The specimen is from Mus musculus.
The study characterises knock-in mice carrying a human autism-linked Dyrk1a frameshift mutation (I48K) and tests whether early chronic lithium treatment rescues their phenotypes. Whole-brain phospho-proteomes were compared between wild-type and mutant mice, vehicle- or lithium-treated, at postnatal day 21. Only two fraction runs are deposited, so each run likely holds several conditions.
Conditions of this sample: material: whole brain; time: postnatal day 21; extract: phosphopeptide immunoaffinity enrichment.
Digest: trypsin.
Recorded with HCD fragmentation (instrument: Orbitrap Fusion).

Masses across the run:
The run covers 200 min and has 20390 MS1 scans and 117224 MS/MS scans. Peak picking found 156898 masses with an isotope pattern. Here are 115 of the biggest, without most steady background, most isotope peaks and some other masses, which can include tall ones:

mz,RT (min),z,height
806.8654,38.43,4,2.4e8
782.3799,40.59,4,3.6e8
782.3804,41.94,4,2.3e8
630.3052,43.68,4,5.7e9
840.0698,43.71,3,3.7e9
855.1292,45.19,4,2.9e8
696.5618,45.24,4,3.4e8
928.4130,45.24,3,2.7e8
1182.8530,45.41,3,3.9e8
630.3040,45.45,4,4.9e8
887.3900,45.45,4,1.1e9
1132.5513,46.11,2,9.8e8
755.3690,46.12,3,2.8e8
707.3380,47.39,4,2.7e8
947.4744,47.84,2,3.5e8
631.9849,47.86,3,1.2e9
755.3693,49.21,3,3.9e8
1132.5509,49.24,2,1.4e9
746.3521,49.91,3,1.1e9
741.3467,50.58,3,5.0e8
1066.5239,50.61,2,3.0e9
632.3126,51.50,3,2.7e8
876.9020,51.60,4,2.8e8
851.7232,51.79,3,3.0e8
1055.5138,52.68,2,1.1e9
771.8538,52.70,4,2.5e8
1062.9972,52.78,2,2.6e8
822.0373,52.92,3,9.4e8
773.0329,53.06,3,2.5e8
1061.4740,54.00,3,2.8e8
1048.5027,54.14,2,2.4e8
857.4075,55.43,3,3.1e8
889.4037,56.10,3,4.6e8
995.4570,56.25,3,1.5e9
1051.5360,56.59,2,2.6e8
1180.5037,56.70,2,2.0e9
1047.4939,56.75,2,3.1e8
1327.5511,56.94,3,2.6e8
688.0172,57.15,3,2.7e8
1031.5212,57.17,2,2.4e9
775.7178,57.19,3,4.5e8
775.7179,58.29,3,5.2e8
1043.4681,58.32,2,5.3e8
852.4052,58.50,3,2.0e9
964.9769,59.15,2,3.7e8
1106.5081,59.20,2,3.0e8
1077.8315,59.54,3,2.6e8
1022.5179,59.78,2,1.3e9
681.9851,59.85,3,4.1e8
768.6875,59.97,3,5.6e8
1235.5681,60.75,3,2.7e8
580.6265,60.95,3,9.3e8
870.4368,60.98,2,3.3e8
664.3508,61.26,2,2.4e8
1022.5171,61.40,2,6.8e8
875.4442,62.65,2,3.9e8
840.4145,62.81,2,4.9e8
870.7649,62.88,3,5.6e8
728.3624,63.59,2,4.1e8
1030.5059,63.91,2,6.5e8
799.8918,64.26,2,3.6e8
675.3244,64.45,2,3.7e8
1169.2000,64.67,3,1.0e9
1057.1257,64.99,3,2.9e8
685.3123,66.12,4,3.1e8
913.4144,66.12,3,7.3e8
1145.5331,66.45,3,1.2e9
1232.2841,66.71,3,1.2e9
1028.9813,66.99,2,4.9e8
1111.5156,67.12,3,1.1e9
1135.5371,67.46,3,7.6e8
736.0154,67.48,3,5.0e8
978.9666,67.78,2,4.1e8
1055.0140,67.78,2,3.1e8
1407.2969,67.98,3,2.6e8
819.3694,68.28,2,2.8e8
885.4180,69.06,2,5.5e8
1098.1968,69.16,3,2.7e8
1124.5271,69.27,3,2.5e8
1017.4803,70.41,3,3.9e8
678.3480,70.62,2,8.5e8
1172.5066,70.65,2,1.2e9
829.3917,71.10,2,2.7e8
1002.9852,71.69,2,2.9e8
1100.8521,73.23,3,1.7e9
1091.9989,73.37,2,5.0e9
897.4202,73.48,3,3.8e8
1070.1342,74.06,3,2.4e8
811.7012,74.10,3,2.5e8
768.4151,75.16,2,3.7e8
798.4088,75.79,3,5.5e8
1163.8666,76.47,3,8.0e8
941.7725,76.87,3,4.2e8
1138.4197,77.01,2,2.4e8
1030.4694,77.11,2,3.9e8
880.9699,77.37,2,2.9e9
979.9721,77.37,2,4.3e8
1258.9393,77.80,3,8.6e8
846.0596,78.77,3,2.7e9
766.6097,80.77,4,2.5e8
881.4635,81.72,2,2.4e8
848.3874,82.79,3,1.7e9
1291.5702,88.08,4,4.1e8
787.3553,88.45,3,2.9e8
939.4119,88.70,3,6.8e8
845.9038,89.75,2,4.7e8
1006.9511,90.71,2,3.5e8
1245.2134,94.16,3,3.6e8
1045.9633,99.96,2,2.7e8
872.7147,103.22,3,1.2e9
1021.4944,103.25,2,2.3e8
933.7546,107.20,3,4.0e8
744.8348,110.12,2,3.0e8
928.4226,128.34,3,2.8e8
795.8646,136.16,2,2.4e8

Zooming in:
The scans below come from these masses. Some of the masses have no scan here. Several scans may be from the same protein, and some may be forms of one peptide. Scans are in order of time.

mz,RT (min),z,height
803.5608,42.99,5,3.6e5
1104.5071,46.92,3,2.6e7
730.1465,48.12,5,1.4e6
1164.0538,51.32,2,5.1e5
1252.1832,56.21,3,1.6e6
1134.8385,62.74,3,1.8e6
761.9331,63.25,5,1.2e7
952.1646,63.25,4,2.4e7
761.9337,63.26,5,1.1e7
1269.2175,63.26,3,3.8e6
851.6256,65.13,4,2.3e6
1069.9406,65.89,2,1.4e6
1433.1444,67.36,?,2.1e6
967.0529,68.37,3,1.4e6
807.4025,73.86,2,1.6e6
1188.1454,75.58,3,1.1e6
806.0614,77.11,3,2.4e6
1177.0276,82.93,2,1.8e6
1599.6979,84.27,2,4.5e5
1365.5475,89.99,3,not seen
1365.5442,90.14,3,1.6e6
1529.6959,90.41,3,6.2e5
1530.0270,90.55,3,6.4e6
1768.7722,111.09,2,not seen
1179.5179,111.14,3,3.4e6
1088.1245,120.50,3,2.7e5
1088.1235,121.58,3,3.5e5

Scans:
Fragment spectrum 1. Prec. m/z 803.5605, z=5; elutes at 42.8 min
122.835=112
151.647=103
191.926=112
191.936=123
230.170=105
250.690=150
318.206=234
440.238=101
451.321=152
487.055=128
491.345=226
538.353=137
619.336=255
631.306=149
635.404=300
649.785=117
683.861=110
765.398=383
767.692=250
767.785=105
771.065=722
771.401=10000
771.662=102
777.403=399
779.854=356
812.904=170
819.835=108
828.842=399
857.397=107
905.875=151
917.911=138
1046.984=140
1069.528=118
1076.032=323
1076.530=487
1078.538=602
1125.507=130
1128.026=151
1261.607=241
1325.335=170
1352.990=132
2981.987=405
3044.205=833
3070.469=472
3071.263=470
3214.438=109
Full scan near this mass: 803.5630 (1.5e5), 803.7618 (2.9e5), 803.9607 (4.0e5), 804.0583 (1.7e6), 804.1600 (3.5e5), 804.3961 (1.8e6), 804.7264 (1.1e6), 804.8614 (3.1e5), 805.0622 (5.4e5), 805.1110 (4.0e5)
Assignments:
440.238	y3+
1261.607	y11+
631.306	y11++
649.785	b8++
828.842	b12++
905.875	b14++
779.854	b12-H3PO4++
819.835	b12-H2O++
Peptide: [TMTpro]-RPS[Phospho]AEDEEGEGDPGLGTVEEDQAPQDSGSLHHQR
Probability correct: 60%
Alternatives: anything else, 40%

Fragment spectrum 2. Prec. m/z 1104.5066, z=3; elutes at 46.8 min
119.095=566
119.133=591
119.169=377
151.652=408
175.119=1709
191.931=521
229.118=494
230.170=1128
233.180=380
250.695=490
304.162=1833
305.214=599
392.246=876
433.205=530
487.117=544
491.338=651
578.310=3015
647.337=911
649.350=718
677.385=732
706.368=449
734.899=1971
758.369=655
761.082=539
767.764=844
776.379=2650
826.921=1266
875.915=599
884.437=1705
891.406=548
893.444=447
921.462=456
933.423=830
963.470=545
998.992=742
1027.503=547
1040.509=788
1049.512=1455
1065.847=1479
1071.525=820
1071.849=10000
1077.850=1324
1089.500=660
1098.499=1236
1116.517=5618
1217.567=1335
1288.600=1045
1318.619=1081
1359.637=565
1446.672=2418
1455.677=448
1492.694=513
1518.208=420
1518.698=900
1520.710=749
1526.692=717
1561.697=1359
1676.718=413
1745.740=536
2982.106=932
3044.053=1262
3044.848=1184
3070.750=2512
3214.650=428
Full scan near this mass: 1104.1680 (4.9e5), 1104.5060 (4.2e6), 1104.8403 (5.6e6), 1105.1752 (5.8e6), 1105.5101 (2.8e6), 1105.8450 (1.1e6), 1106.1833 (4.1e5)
Assignments:
175.119	y1+
304.162	y2+
433.205	y3+
647.337	y5+
776.379	y6+
891.406	y7+
1116.517	y9+
1217.567	y10+
1288.600	y11+
1359.637	y12+
1446.672	y13+
1561.697	y14+
1676.718	y15+
392.246	b1+
578.310	b3+
649.350	b4+
706.368	b5+
921.462	b7+
677.385	b8++
734.899	b9++
875.915	b11++
933.423	b12++
1098.499	b16++
758.369	y6-H2O+
1745.740	y16-H3PO4+
1318.619	y22-H3PO4++
826.921	b11-H3PO4++
884.437	b12-H3PO4++
963.470	b14-H3PO4++
998.992	b15-H3PO4++
1049.512	b16-H3PO4++
1089.500	b16-H2O++
1455.677	b23-H3PO4++
1071.849	p-H3PO4+++
305.214	whole tag
Peptide: [TMTpro]-SADAGSQK[TMTpro]DS[Phospho]DDSAATPQDETIEER
Probability correct: 99%

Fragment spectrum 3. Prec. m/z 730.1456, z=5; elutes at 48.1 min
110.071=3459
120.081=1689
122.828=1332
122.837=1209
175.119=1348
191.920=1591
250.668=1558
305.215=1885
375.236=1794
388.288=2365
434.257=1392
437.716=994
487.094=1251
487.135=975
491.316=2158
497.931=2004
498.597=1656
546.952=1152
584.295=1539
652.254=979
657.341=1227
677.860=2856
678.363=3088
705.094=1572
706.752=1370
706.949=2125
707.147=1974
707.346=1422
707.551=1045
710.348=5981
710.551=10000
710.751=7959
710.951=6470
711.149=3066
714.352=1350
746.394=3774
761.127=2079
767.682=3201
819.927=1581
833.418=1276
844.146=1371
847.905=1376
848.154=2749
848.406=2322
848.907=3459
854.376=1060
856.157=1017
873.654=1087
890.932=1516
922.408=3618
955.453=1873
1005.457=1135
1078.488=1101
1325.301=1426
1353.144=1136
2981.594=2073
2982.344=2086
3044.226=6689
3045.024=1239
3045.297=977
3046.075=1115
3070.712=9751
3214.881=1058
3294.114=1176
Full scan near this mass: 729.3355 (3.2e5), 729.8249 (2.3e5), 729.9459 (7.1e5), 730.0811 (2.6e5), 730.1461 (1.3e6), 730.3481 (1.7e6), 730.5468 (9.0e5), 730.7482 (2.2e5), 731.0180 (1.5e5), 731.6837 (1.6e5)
Assignments:
175.119	y1+
375.236	y3+
922.408	y8+
677.860	y9++
746.394	y10++
497.931	y10+++
819.927	y11++
546.952	y11+++
434.257	b1+
833.418	b10-H3PO4++
890.932	b11-H3PO4++
955.453	b12-H3PO4++
710.348	p-H3PO4^5
110.071	immonium H
120.081	immonium F
305.215	whole tag
678.363	y9++ isotope
710.551	p-H3PO4^5 isotope
710.751	p-H3PO4^5 2nd isotope
710.951	p-H3PO4^5 3rd isotope
Peptide: [TMTpro]-EQS[Phospho]GGEEK[TMTpro]DDDEFHK[TMTpro]SESEDSIR at M+1
Probability correct: 90%

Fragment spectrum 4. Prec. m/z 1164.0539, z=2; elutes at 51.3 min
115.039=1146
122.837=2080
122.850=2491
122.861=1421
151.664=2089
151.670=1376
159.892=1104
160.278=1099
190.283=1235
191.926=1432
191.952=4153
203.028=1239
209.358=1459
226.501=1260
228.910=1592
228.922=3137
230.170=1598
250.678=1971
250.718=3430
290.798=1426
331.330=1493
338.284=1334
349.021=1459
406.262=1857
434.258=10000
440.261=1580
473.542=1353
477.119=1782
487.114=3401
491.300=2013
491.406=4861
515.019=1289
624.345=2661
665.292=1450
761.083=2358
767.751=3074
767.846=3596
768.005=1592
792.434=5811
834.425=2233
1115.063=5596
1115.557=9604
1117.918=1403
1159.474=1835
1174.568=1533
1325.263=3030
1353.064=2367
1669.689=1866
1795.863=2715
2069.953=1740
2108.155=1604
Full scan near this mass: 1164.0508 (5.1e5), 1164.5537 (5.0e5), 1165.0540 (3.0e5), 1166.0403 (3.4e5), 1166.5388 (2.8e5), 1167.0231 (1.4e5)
Assignments:
440.261	y4+
624.345	y6+
792.434	y8+
434.258	b1+
834.425	b5+
1174.568	b8+
1795.863	y18-H3PO4+
406.262	a1+
1115.063	p-H3PO4++
1115.557	p-H3PO4++ isotope
Peptide: [TMTpro]-EPSESPDQPPS[Phospho]PAPSPAPR
Probability correct: 90%

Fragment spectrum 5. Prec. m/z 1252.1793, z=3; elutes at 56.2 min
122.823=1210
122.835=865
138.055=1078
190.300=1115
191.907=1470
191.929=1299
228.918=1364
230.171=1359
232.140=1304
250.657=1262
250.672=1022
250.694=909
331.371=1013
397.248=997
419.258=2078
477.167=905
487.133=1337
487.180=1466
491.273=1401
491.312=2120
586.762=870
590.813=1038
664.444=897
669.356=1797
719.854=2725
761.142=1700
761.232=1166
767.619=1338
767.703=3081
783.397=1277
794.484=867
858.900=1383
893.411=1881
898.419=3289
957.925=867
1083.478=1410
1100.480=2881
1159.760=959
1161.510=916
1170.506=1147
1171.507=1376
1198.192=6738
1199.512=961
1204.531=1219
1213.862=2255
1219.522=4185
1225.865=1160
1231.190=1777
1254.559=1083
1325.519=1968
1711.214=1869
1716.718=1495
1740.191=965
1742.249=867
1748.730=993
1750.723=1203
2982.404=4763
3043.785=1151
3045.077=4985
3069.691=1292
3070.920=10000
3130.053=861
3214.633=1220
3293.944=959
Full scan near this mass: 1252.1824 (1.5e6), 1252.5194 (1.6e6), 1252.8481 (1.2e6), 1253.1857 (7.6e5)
Assignments:
232.140	y2+
664.444	y3+
397.248	y4++
590.813	y7++
719.854	y9++
858.900	y11++
419.258	b1+
669.356	b3+
783.397	b4+
898.419	b5+
1100.480	b7+
1171.507	b8+
893.411	y12-H3PO4++
957.925	y13-H3PO4++
1254.559	b9-CH4SO+
1219.522	p-H3PO4+++
Peptide: [TMTpro]-NSYNDSDAM[Oxidation]SSSYES[Phospho]YDEEEEEEK[TMTpro]GR
Probability correct: 90%

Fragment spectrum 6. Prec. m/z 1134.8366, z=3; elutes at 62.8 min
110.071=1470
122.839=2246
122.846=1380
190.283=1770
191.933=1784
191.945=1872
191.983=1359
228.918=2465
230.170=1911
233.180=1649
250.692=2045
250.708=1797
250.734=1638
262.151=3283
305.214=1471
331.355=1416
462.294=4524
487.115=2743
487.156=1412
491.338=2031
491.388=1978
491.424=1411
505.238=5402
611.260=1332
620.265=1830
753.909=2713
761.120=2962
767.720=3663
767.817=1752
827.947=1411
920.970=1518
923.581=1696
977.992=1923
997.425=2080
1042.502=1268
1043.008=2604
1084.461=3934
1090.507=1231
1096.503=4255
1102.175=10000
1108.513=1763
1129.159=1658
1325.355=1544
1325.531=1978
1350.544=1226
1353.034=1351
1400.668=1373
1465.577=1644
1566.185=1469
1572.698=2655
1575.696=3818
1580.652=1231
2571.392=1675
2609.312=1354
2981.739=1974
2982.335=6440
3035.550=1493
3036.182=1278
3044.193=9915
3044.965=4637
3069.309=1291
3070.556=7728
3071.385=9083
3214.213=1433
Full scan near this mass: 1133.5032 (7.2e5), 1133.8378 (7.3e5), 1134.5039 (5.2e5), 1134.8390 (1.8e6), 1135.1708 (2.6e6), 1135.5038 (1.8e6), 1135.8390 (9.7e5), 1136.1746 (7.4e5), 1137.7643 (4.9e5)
Assignments:
262.151	y2+
505.238	y4+
620.265	y5+
997.425	y8+
1084.461	y9+
611.260	y10++
1465.577	y12+
923.581	b3+
462.294	b3++
753.909	b9-H3PO4++
977.992	b13-H3PO4++
1042.502	b14-H3PO4++
1102.175	p-H3PO4+++
1129.159	p-NH3+++
110.071	immonium H
305.214	whole tag
1043.008	b14-H3PO4++ isotope
Peptide: [TMTpro]-AK[TMTpro]DVGS[Phospho]ENDFADDEHSTFEDNESR
Probability correct: 90%

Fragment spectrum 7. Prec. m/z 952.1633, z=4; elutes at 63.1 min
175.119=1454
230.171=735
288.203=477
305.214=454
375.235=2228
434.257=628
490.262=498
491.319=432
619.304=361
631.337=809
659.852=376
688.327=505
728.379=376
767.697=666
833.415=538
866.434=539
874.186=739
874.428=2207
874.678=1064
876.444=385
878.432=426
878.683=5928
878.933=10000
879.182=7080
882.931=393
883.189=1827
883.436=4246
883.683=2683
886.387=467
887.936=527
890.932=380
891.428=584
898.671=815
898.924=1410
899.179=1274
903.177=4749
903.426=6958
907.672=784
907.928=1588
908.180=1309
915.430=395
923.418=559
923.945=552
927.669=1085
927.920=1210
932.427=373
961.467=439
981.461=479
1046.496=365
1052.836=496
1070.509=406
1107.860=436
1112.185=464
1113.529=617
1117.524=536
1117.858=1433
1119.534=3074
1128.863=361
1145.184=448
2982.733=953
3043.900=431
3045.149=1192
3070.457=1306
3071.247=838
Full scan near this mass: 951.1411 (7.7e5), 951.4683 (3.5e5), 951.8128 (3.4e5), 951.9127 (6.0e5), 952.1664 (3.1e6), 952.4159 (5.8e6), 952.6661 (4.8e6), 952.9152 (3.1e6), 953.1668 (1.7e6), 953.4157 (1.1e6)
Assignments:
175.119	y1+
288.203	y2+
375.235	y3+
490.262	y4+
619.304	y5+
434.257	b1+
688.327	y6-H3PO4+
915.430	y12-H3PO4++
631.337	b3-H3PO4+
874.428	b6-H3PO4+
833.415	b10-H3PO4++
890.932	b11-H3PO4++
927.669	p-H3PO4++++
305.214	whole tag
891.428	b11-H3PO4++ isotope
927.920	p-H3PO4++++ isotope
Peptide: [TMTpro]-EQS[Phospho]GGEEK[TMTpro]DDDEFHK[TMTpro]S[Phospho]ES[Phospho]EDSIR
Probability correct: 85%
Alternatives: anything else, 15%

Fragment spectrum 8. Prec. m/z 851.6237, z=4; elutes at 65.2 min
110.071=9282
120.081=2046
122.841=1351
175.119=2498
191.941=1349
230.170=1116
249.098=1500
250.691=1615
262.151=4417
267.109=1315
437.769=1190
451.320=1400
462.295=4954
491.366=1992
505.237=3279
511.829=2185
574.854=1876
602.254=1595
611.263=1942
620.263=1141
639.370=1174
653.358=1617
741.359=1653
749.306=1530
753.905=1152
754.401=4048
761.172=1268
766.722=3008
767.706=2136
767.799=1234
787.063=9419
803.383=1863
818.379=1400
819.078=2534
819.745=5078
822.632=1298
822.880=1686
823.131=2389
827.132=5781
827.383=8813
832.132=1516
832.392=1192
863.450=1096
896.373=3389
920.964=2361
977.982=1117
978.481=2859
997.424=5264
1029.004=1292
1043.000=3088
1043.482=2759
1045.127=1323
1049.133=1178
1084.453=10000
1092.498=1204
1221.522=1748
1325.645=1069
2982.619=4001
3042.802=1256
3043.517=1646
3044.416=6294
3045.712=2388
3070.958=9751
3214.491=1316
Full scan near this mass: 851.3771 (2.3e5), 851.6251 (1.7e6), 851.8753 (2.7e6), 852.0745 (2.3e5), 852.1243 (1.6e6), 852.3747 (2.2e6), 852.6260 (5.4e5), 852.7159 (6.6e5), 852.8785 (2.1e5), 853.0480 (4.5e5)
Compared with scan 6, the neutral mass is about 0.98 Da heavier. Shared peaks include that scan's b3++, y2+, y4+, y5+, y8+, y9+ and y10++.
Assignments:
175.119	y1+
262.151	y2+
505.237	y4+
620.263	y5+
749.306	y6+
896.373	y7+
997.424	y8+
1084.453	y9+
1221.522	y10+
611.263	y10++
462.295	b3++
511.829	b4++
803.383	b9++
602.254	y5-H2O+
574.854	b6-H3PO4++
639.370	b7-H3PO4++
754.401	b9-H3PO4++
863.450	b11-H3PO4++
920.964	b12-H3PO4++
978.481	b13-H3PO4++
1043.000	b14-H3PO4++
827.132	p-H3PO4++++
249.098	internal-EH-H2O
267.109	internal-EH
110.071	immonium H
120.081	immonium F
827.383	p-H3PO4++++ isotope
Peptide: [TMTpro]-AK[TMTpro]DVGS[Phospho]EN[Deamidated]DFADDEHSTFEDNESR
Probability correct: 90%

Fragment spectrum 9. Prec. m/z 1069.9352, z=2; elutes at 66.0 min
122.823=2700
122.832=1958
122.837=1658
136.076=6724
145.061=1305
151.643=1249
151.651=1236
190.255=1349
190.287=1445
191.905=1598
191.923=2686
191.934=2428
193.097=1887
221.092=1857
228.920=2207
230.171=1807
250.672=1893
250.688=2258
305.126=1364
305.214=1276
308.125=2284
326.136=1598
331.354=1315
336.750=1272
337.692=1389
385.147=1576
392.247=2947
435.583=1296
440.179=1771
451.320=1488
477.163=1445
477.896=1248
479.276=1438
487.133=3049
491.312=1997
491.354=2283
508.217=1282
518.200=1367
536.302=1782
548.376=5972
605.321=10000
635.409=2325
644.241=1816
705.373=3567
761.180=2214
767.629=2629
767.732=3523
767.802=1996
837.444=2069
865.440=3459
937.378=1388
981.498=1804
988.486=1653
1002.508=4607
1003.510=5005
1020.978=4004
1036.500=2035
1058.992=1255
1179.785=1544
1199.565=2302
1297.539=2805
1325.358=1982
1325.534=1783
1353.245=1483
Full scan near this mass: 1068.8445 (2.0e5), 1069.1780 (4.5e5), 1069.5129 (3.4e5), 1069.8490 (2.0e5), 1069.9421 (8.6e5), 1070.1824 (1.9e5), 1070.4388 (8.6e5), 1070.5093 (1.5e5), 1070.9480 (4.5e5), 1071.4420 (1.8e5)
Assignments:
326.136	y3+
440.179	y5+
392.247	b1+
479.276	b2+
536.302	b3+
1297.539	b10+
145.061	y2-H2O+
308.125	y3-H2O+
605.321	b4-H3PO4+
865.440	b6-H3PO4+
1036.500	b9-H3PO4+
1199.565	b10-H3PO4+
136.076	immonium Y
305.214	whole tag
Peptide: [TMTpro]-SSGS[Phospho]PYGGGYGSGGGSGGYGS
Probability correct: 90%

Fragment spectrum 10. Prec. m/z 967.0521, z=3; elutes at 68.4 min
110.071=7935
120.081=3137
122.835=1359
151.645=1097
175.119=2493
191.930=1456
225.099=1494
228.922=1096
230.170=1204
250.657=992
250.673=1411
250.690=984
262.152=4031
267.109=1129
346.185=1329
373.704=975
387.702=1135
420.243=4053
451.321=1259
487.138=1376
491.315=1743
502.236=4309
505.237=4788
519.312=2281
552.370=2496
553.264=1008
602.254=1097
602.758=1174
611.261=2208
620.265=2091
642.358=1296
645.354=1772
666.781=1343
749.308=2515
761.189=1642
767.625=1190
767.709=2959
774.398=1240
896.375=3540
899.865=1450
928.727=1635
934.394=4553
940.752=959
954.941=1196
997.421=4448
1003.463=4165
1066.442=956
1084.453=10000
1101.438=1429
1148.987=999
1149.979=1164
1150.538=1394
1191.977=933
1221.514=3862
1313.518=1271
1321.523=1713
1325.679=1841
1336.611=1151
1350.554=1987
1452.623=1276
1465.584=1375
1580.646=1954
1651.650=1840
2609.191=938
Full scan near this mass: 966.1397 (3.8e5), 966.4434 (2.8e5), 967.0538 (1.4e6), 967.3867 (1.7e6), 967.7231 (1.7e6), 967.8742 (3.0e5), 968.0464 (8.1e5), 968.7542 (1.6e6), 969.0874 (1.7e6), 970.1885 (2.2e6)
Compared with scan 6, the neutral mass is about 503.35 Da lighter. The peaks in common include that scan's y2+, y4+, y5+, y8+, y9+, y10++ and y12+.
Assignments:
175.119	y1+
262.152	y2+
505.237	y4+
620.265	y5+
749.308	y6+
896.375	y7+
997.421	y8+
1084.453	y9+
1221.514	y10+
611.261	y10++
1350.554	y11+
1465.584	y12+
1651.650	y14+
899.865	y15++
420.243	b1+
519.312	b2+
1101.438	b7+
602.254	y5-H2O+
1066.442	y9-H2O+
666.781	y11-H2O++
645.354	b4-H3PO4+
774.398	b5-H3PO4+
1003.463	b7-H3PO4+
1150.538	b8-H3PO4+
1336.611	b10-H3PO4+
1148.987	b18-H3PO4++
491.315	a2+
934.394	p-H3PO4+++
225.099	internal-HS
267.109	internal-EH
110.071	immonium H
120.081	immonium F
Peptide: [TMTpro]-DVGS[Phospho]ENDFADDEHSTFEDNESR
Probability correct: 99%

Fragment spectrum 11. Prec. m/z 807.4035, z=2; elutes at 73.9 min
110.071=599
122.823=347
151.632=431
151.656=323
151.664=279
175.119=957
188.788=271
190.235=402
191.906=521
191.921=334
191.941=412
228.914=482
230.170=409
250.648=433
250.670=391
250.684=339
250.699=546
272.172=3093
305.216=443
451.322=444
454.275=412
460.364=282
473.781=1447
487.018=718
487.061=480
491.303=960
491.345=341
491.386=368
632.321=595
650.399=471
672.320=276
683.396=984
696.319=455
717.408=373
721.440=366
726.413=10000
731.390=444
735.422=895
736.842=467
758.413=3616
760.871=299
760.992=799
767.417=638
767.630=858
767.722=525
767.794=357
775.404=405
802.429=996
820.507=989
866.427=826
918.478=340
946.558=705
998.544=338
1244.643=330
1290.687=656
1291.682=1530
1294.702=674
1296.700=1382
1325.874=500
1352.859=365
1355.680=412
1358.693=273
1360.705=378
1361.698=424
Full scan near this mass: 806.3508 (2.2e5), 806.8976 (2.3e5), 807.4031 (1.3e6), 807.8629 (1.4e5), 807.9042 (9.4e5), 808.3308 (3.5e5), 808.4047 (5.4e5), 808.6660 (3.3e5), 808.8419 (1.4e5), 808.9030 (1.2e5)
Assignments:
175.119	y1+
272.172	y2+
918.478	y8+
696.319	b3+
866.427	b5+
454.275	y4-H3PO4+
650.399	y6-H3PO4+
721.440	y7-H3PO4+
820.507	y8-H3PO4+
632.321	b3-CH4SO+
731.390	b4-CH4SO+
802.429	b5-CH4SO+
998.544	b7-CH4SO+
1244.643	b9-H3PO4+
758.413	p-H3PO4++
775.404	p-CH4SO++
305.216	whole tag
Peptide: [TMTpro]-M[Oxidation]EDVAPVLS[Phospho]PR
Probability correct: 99%

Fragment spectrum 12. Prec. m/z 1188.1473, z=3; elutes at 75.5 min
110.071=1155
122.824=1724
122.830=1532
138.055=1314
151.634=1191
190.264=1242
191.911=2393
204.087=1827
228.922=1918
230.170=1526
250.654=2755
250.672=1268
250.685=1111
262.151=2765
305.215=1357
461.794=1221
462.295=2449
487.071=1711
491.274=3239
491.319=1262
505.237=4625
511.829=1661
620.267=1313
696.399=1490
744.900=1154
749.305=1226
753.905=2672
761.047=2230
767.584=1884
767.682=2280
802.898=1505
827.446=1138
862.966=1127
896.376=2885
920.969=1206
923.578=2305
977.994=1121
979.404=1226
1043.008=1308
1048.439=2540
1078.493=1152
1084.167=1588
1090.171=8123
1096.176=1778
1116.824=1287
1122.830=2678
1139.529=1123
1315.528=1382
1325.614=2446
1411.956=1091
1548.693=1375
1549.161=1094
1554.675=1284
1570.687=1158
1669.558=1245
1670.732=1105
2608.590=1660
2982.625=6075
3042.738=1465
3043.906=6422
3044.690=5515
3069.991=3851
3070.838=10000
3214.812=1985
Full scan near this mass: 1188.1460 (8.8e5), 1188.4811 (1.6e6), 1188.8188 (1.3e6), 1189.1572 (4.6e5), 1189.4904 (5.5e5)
Compared with scan 6, this peptide measures about 159.93 Da heavier. Recurring here: that scan's b3+, b3++, y2+, y4+ and y5+.
Assignments:
262.151	y2+
505.237	y4+
620.267	y5+
749.305	y6+
896.376	y7+
923.578	b3+
462.295	b3++
511.829	b4++
802.898	b9++
979.404	y8-H3PO4+
696.399	b8-H3PO4++
753.905	b9-H3PO4++
827.446	b10-H3PO4++
862.966	b11-H3PO4++
977.994	b13-H3PO4++
110.071	immonium H
305.215	whole tag
Peptide: [TMTpro]-AK[TMTpro]DVGS[Phospho]ENDFADDEHS[Phospho]T[Phospho]FEDNESR
Probability correct: 90%

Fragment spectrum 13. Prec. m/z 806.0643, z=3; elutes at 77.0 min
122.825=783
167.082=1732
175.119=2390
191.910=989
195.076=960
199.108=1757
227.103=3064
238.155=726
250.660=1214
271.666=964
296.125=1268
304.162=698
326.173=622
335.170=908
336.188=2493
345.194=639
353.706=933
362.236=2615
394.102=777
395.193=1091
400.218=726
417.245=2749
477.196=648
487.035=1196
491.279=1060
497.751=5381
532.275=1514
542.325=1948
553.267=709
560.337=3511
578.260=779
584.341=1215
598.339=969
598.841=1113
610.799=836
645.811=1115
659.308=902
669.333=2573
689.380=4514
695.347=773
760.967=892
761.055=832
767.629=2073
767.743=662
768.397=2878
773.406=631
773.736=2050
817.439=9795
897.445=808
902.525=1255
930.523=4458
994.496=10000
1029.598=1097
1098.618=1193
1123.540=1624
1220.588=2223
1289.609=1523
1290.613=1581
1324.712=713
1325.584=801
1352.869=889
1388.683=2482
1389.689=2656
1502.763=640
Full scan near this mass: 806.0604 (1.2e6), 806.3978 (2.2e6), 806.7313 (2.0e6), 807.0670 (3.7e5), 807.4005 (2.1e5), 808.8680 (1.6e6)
Assignments:
175.119	y1+
304.162	y2+
417.245	y3+
532.275	y4+
669.333	y5+
335.170	y5++
768.397	y6+
897.445	y7+
994.496	y8+
497.751	y8++
1123.540	y9+
1220.588	y10+
610.799	y10++
362.236	b1+
560.337	b3+
689.380	b4+
817.439	b5+
930.523	b6+
1029.598	b7+
400.218	y3-NH3+
553.267	y9-H2O++
1289.609	y11-H3PO4+
1388.683	y12-H3PO4+
542.325	b3-H2O+
1098.618	b8-H3PO4+
1324.712	b10-H3PO4+
902.525	a6+
773.406	p-H3PO4+++
199.108	internal-PT
227.103	internal-PE
326.173	internal-PEV
394.102	internal-S[Phospho]PE
578.260	internal-PEVHD
1290.613	y11-H3PO4+ isotope
1389.689	y12-H3PO4+ isotope
Peptide: [TMTpro]-GPTEQLVS[Phospho]PEPEVHDIER
Probability correct: 99%

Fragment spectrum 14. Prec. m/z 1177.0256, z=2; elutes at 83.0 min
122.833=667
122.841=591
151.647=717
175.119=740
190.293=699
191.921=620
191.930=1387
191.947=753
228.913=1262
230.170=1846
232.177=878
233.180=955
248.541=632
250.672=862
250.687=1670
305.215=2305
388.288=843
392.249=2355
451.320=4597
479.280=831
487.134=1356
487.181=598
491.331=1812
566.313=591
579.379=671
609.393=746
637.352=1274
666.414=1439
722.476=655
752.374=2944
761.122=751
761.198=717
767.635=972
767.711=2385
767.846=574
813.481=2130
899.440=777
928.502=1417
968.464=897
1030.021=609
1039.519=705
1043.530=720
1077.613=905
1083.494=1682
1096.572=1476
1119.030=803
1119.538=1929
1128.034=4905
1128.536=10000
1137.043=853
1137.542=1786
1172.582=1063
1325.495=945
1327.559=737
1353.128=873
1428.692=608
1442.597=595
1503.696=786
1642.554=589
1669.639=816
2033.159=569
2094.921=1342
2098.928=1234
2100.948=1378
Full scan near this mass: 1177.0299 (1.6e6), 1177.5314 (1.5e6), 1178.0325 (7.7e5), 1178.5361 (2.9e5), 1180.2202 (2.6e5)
Assignments:
451.320	y1+
579.379	y2+
666.414	y3+
813.481	y4+
928.502	y5+
1043.530	y6+
1172.582	y7+
392.249	b1+
479.280	b2+
566.313	b3+
637.352	b4+
752.374	b5+
899.440	b6+
1503.696	y10-H3PO4+
968.464	b7-H3PO4+
1083.494	b8-H3PO4+
1327.559	b10-H3PO4+
1442.597	b11-H3PO4+
1669.639	b12-H2O+
1128.034	p-H3PO4++
305.215	whole tag
1128.536	p-H3PO4++ isotope
Peptide: [TMTpro]-SSSADFS[Phospho]DEDDFSQK[TMTpro]
Probability correct: 99%

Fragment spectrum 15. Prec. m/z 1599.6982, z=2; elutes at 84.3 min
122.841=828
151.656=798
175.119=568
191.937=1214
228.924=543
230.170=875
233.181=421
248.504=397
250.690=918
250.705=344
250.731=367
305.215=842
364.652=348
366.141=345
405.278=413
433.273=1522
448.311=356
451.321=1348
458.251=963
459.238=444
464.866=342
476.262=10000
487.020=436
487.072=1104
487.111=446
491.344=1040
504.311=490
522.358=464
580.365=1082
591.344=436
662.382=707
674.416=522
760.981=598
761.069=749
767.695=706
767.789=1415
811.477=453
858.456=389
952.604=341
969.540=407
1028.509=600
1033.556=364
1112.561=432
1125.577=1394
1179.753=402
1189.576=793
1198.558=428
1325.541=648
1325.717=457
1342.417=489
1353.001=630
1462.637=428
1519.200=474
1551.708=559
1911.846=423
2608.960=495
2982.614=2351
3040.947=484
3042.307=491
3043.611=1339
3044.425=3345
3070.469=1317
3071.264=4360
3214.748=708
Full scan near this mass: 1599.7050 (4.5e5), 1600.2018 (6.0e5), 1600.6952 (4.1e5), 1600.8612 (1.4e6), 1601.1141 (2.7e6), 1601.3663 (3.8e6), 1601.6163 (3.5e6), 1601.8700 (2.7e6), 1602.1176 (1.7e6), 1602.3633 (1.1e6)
Assignments:
451.321	y1+
580.365	y2+
858.456	y4+
1189.576	y7+
433.273	b1+
504.311	b2+
591.344	b3+
662.382	b4+
1125.577	y7-CH4SO+
1911.846	b15-H3PO4+
405.278	a1+
305.215	whole tag
Peptide: [TMTpro]-QASAS[Phospho]YDSEEEEEGLPM[Oxidation]SYDEK[TMTpro]
Probability correct: 35%
Alternatives: [TMTpro]-QASASYDS[Phospho]EEEEEGLPM[Oxidation]SYDEK[TMTpro], 25%; [TMTpro]-QASASY[Phospho]DSEEEEEGLPM[Oxidation]SYDEK[TMTpro], 25%
Too few site-determining ions to place the modification firmly.

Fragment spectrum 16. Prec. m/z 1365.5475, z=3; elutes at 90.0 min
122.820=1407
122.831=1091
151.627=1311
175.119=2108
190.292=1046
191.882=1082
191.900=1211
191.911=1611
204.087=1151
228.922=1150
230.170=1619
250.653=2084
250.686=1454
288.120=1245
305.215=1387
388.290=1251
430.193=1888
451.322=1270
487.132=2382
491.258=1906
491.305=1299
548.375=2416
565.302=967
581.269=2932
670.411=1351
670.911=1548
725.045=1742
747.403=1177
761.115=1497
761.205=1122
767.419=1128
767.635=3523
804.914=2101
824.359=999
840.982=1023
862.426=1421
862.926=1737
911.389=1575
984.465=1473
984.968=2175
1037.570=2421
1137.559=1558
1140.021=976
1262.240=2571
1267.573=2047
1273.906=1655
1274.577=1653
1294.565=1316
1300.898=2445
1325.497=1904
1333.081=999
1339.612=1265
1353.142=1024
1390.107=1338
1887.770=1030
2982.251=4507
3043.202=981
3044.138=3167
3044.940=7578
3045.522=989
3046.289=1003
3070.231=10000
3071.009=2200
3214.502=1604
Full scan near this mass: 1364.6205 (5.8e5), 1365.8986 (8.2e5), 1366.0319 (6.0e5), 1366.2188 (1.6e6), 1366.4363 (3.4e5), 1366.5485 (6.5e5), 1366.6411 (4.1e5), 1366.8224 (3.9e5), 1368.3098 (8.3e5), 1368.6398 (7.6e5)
Assignments:
175.119	y1+
581.269	y4+
824.359	y6+
911.389	y7+
1137.559	y9+
1339.612	y11+
565.302	b2+
747.403	b7++
804.914	b8++
862.426	b9++
984.465	b11++
305.215	whole tag
862.926	b9++ isotope
984.968	b11++ isotope
Peptide: [TMTpro]-METHK[TMTpro]EEDDEDS[Phospho]S[Phospho]TAS[Phospho]DSDLLSQDNYER
Probability correct: 30%
Alternatives: [TMTpro]-METHK[TMTpro]EEDDEDSS[Phospho]T[Phospho]AS[Phospho]DSDLLSQDNYER, 20%; [TMTpro]-METHK[TMTpro]EEDDEDS[Phospho]ST[Phospho]AS[Phospho]DSDLLSQDNYER, 15%; [TMTpro]-METHK[TMTpro]EEDDEDS[Phospho]S[Phospho]T[Phospho]ASDSDLLSQDNYER, 15%; anything else, 20%
Too few site-determining ions to place the modification firmly.

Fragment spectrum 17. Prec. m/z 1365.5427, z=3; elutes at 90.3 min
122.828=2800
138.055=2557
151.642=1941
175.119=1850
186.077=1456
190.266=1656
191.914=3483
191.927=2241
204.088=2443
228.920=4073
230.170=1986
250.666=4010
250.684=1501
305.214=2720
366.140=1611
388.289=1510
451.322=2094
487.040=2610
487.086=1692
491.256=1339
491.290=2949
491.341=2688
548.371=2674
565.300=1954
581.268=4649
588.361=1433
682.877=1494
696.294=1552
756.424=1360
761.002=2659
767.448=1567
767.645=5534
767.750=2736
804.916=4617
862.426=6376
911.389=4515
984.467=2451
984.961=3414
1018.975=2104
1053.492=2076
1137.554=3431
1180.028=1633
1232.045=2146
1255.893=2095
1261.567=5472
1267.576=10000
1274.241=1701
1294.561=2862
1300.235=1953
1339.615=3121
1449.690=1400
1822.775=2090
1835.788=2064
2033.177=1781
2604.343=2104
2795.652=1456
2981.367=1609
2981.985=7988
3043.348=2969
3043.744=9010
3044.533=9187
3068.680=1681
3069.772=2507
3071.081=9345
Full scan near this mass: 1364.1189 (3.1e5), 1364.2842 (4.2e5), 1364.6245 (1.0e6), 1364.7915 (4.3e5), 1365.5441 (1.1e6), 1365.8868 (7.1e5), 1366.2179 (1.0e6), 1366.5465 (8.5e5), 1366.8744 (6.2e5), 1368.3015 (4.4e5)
Assignments:
175.119	y1+
581.268	y4+
696.294	y5+
911.389	y7+
1137.554	y9+
1339.615	y11+
565.300	b2+
682.877	b6++
804.916	b8++
862.426	b9++
984.467	b11++
1018.975	b12-H3PO4++
305.214	whole tag
984.961	b11++ isotope
Peptide: [TMTpro]-METHK[TMTpro]EEDDEDS[Phospho]S[Phospho]TAS[Phospho]DSDLLSQDNYER
Probability correct: 40%
Alternatives: [TMTpro]-METHK[TMTpro]EEDDEDS[Phospho]ST[Phospho]AS[Phospho]DSDLLSQDNYER, 20%; [TMTpro]-METHK[TMTpro]EEDDEDS[Phospho]S[Phospho]T[Phospho]ASDSDLLSQDNYER, 15%; anything else, 25%
Too few site-determining ions to place the modification firmly.

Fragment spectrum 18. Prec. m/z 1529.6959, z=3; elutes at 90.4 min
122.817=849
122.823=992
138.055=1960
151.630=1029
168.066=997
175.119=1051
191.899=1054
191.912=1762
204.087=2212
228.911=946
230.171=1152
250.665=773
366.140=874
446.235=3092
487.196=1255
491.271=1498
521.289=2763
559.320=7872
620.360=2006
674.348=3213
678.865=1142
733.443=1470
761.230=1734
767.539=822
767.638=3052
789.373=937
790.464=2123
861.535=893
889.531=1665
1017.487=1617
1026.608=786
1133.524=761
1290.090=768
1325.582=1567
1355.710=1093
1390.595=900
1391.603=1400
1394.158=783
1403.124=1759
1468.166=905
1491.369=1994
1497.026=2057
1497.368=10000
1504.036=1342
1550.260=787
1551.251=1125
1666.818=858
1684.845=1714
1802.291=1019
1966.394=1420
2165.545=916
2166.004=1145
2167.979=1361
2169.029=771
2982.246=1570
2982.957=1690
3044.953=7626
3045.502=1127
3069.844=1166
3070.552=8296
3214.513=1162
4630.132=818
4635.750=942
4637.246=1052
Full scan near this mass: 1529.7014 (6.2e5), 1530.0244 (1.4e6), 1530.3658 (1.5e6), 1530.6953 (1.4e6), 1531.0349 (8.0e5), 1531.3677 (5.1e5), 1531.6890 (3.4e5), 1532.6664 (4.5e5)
Assignments:
175.119	y1+
446.235	y4+
559.320	y5+
674.348	y6+
789.373	y7+
1017.487	y9+
1390.595	y12+
521.289	b2+
620.360	b3+
733.443	b4+
790.464	b5+
889.531	b6+
1355.710	b10+
1684.845	b13+
1290.090	y21-H3PO4++
1403.124	y23-H3PO4++
1666.818	b13-H2O+
1550.260	b24-H3PO4++
861.535	a6+
1497.026	p-H3PO4+++
1391.603	y12+ isotope
1497.368	p-H3PO4+++ isotope
Peptide: [TMTpro]-TDVLGVHEAEAEEPEAGK[TMTpro]S[Phospho]EAEDDEEDEVDDLPSSR
Probability correct: 90%

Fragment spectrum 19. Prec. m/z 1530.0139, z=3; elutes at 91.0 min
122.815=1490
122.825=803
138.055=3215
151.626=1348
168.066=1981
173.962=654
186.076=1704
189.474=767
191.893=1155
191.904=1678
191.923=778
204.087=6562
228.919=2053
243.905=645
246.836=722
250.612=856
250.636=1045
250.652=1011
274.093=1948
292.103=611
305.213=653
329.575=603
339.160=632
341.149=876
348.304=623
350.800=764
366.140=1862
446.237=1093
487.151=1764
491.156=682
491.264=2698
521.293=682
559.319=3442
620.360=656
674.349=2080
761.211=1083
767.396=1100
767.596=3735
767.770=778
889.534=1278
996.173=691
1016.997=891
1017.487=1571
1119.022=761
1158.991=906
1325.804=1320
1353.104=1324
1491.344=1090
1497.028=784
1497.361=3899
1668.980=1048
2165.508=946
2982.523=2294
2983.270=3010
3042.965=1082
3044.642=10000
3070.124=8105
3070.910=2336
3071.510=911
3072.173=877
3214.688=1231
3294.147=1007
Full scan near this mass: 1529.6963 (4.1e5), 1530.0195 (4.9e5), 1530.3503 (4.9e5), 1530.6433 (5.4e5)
Assignments:
446.237	y4+
559.319	y5+
674.349	y6+
1017.487	y9+
521.293	b2+
620.360	b3+
889.534	b6+
1497.028	p-H3PO4+++
305.213	whole tag
1497.361	p-H3PO4+++ isotope
Peptide: [TMTpro]-TDVLGVHEAEAEEPEAGK[TMTpro]S[Phospho]EAEDDEEDEVDDLPSSR at M+1
Probability correct: 60%
Alternatives: anything else, 40%

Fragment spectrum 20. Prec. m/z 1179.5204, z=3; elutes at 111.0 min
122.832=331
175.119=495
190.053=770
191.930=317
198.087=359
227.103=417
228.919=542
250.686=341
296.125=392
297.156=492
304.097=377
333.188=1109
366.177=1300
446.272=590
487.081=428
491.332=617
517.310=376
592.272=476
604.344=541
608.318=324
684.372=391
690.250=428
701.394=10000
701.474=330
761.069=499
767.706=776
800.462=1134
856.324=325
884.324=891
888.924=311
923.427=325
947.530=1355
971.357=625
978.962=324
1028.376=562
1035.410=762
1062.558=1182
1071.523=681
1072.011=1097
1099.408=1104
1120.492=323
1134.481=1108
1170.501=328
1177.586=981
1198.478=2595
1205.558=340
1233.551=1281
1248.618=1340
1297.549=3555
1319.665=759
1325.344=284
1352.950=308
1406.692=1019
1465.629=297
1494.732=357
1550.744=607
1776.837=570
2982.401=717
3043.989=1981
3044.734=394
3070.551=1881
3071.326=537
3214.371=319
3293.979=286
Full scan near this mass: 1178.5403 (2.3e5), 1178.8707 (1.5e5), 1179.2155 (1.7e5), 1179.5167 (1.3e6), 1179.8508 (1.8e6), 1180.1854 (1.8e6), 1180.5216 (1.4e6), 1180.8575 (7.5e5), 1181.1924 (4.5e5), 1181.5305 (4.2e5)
Assignments:
175.119	y1+
333.188	y3+
446.272	y4+
517.310	y5+
604.344	y6+
701.394	y7+
800.462	y8+
947.530	y9+
1062.558	y10+
1177.586	y11+
1248.618	y12+
1319.665	y13+
1406.692	y14+
1550.744	y16+
1776.837	y18+
888.924	y18++
1120.492	y22++
190.053	b1+
304.097	b2+
884.324	b8+
971.357	b9+
1028.376	b10+
1099.408	b11+
1198.478	b12+
1297.549	b13+
1465.629	b15+
684.372	y7-NH3+
923.427	y19-H3PO4++
1035.410	b11-CH4SO+
1134.481	b12-CH4SO+
1233.551	b13-CH4SO+
856.324	a8+
227.103	internal-PE
297.156	internal-PAQ
690.250	internal-PAQS[Phospho]PE
Peptide: [Acetyl]-M[Oxidation]NADAEGHSGAVVPAQS[Phospho]PEGSSAADDFVPSALGTR
Probability correct: 99%

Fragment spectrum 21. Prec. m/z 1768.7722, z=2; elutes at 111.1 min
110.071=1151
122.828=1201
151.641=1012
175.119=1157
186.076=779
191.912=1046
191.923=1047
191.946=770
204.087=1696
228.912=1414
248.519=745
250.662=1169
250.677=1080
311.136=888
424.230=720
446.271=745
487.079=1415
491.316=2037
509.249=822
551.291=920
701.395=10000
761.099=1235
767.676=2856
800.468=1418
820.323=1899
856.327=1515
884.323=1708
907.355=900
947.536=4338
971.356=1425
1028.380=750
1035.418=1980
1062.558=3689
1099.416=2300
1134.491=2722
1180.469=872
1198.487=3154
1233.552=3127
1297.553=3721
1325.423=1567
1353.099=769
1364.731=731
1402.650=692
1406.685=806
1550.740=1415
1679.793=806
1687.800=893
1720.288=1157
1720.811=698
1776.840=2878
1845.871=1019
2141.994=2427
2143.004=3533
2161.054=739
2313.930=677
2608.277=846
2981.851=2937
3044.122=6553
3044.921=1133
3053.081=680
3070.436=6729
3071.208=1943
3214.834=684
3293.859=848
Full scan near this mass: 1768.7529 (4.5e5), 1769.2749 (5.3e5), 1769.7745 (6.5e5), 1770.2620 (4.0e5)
The same neutral mass as scan 20, in a different charge state and at about the same time. Recurring here: scan 20's y4+, y7+, y8+, y9+, y10+, y14+, y16+ and y18+.
Assignments:
175.119	y1+
446.271	y4+
701.395	y7+
800.468	y8+
947.536	y9+
1062.558	y10+
1406.685	y14+
1550.740	y16+
1679.793	y17+
1776.840	y18+
884.323	b8+
971.356	b9+
1028.380	b10+
1099.416	b11+
1198.487	b12+
1297.553	b13+
1180.469	b24++
1845.871	y19-H3PO4+
2141.994	y22-H3PO4+
311.136	b3-CH4SO+
820.323	b8-CH4SO+
907.355	b9-CH4SO+
1035.418	b11-CH4SO+
1134.491	b12-CH4SO+
1233.552	b13-CH4SO+
856.327	a8+
110.071	immonium H
2143.004	y22-H3PO4+ isotope
Peptide: [Acetyl]-M[Oxidation]NADAEGHSGAVVPAQS[Phospho]PEGSSAADDFVPSALGTR
Probability correct: 99%

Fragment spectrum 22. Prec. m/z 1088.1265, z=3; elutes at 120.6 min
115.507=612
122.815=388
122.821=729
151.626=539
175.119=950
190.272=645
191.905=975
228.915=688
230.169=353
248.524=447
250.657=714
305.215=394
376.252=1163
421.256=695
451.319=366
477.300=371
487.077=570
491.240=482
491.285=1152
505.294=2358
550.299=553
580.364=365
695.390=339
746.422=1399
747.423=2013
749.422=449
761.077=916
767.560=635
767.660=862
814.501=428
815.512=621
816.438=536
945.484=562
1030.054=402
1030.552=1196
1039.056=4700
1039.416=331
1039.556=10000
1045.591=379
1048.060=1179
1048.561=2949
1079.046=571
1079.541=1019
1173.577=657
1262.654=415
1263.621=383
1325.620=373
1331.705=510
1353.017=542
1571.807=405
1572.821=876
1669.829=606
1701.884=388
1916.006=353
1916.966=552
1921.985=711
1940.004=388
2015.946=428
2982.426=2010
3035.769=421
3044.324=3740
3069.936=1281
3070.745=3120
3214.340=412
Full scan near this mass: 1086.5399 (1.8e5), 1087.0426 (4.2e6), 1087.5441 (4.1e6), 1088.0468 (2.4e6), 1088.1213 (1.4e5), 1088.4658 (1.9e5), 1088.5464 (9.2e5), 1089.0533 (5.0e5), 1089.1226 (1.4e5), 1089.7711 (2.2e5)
Assignments:
451.319	y1+
580.364	y2+
695.390	y3+
945.484	y5+
1173.577	y7+
305.215	whole tag
Peptide: [TMTpro]-QASASY[Phospho]DS[Phospho]EEEEEGLPMSYDEK[TMTpro]
Probability correct: 70%
Alternatives: [TMTpro]-QASAS[Phospho]Y[Phospho]DSEEEEEGLPMSYDEK[TMTpro], 5%; anything else, 25%
Too few site-determining ions to place the modification firmly.

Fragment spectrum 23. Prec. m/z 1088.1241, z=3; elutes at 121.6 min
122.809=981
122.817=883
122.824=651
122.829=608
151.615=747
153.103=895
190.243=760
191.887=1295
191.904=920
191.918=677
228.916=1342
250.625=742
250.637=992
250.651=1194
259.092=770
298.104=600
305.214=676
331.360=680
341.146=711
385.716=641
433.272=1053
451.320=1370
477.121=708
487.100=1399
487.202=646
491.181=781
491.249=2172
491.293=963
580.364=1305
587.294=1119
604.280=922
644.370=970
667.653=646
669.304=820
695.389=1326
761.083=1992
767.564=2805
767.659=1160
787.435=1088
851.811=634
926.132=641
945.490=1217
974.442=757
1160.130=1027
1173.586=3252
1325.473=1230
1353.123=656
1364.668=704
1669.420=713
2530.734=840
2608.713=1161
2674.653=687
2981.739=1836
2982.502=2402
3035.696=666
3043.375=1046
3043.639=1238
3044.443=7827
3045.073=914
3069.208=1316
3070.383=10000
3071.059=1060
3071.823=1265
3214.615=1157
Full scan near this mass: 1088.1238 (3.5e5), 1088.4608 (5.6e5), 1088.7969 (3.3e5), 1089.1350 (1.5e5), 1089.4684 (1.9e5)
Assignments:
451.320	y1+
580.364	y2+
695.389	y3+
945.490	y5+
1173.586	y7+
587.294	y7++
433.272	b1+
644.370	b4-H3PO4+
974.442	b6-H3PO4+
305.214	whole tag
Peptide: [TMTpro]-QAS[Phospho]AS[Phospho]YDSEEEEEGLPMSYDEK[TMTpro]
Probability correct: 25%
Alternatives: [TMTpro]-QAS[Phospho]ASY[Phospho]DSEEEEEGLPMSYDEK[TMTpro], 20%; [TMTpro]-QASAS[Phospho]Y[Phospho]DSEEEEEGLPMSYDEK[TMTpro], 10%; [TMTpro]-QAS[Phospho]ASYDS[Phospho]EEEEEGLPMSYDEK[TMTpro], 10%; anything else, 35%
Too few site-determining ions to place the modification firmly.

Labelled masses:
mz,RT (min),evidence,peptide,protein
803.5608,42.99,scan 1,[TMTpro]-RPS[Phospho]AEDEEGEGDPGLGTVEEDQAPQDSGSLHHQR (uncertain),"Kcna5, if the peptide is right"
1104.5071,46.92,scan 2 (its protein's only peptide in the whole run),[TMTpro]-SADAGSQK[TMTpro]DS[Phospho]DDSAATPQDETIEER,Trio (rests on one peptide)
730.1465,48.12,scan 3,[TMTpro]-EQS[Phospho]GGEEK[TMTpro]DDDEFHK[TMTpro]SESEDSIR at M+1,Scn1a
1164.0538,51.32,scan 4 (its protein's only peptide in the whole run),[TMTpro]-EPSESPDQPPS[Phospho]PAPSPAPR,Zfhx2 (rests on one peptide)
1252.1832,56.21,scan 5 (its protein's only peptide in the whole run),[TMTpro]-NSYNDSDAM[Oxidation]SSSYES[Phospho]YDEEEEEEK[TMTpro]GR,Afap1l1 (rests on one peptide)
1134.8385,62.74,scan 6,[TMTpro]-AK[TMTpro]DVGS[Phospho]ENDFADDEHSTFEDNESR,Scn1a
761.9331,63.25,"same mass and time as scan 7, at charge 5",[TMTpro]-EQS[Phospho]GGEEK[TMTpro]DDDEFHK[TMTpro]S[Phospho]ES[Phospho]EDSIR,Scn1a
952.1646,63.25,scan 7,[TMTpro]-EQS[Phospho]GGEEK[TMTpro]DDDEFHK[TMTpro]S[Phospho]ES[Phospho]EDSIR,Scn1a
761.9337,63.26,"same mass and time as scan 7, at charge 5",[TMTpro]-EQS[Phospho]GGEEK[TMTpro]DDDEFHK[TMTpro]S[Phospho]ES[Phospho]EDSIR,Scn1a
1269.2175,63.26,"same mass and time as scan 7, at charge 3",[TMTpro]-EQS[Phospho]GGEEK[TMTpro]DDDEFHK[TMTpro]S[Phospho]ES[Phospho]EDSIR,Scn1a
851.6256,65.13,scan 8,[TMTpro]-AK[TMTpro]DVGS[Phospho]EN[Deamidated]DFADDEHSTFEDNESR,Scn1a
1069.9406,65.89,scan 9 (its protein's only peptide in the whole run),[TMTpro]-SSGS[Phospho]PYGGGYGSGGGSGGYGS,Hnrnpa3 (rests on one peptide)
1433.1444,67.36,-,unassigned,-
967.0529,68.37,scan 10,[TMTpro]-DVGS[Phospho]ENDFADDEHSTFEDNESR,Scn1a
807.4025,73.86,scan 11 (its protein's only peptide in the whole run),[TMTpro]-M[Oxidation]EDVAPVLS[Phospho]PR,Zkscan3 (rests on one peptide)
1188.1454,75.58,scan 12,[TMTpro]-AK[TMTpro]DVGS[Phospho]ENDFADDEHS[Phospho]T[Phospho]FEDNESR,Scn1a
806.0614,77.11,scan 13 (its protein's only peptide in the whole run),[TMTpro]-GPTEQLVS[Phospho]PEPEVHDIER,Ppm1a (rests on one peptide)
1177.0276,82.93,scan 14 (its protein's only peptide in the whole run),[TMTpro]-SSSADFS[Phospho]DEDDFSQK[TMTpro],Dst (rests on one peptide)
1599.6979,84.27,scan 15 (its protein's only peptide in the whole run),[TMTpro]-QASAS[Phospho]YDSEEEEEGLPM[Oxidation]SYDEK[TMTpro] (site uncertain),Brd3 (rests on one peptide)
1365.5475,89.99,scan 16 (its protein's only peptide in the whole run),[TMTpro]-METHK[TMTpro]EEDDEDS[Phospho]S[Phospho]TAS[Phospho]DSDLLSQDNYER (site uncertain),Tmem104 (rests on one peptide)
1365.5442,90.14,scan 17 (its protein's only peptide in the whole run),[TMTpro]-METHK[TMTpro]EEDDEDS[Phospho]S[Phospho]TAS[Phospho]DSDLLSQDNYER (only a guess),"Tmem104, if the peptide is right (rests on one peptide)"
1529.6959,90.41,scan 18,[TMTpro]-TDVLGVHEAEAEEPEAGK[TMTpro]S[Phospho]EAEDDEEDEVDDLPSSR,Ksr1
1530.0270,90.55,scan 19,[TMTpro]-TDVLGVHEAEAEEPEAGK[TMTpro]S[Phospho]EAEDDEEDEVDDLPSSR at M+1 (uncertain),"Ksr1, if the peptide is right"
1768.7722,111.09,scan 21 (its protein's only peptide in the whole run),[Acetyl]-M[Oxidation]NADAEGHSGAVVPAQS[Phospho]PEGSSAADDFVPSALGTR,Eef1akmt2 (rests on one peptide)
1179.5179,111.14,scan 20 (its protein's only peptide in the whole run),[Acetyl]-M[Oxidation]NADAEGHSGAVVPAQS[Phospho]PEGSSAADDFVPSALGTR,Eef1akmt2 (rests on one peptide)
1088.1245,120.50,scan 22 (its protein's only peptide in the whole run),[TMTpro]-QASASY[Phospho]DS[Phospho]EEEEEGLPMSYDEK[TMTpro] (uncertain),"Brd3, if the peptide is right (rests on one peptide)"
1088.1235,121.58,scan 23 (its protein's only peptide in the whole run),[TMTpro]-QAS[Phospho]AS[Phospho]YDSEEEEEGLPMSYDEK[TMTpro] (only a guess),"Brd3, if the peptide is right (rests on one peptide)"

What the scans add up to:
- Scans 3, 6, 7, 8, 10 and 12: 3 peptides of Sodium channel protein type 1 subunit alpha (Scn1a, A2APX8). These scans cover residues 508-530 and 581-604 of its 2009 residues.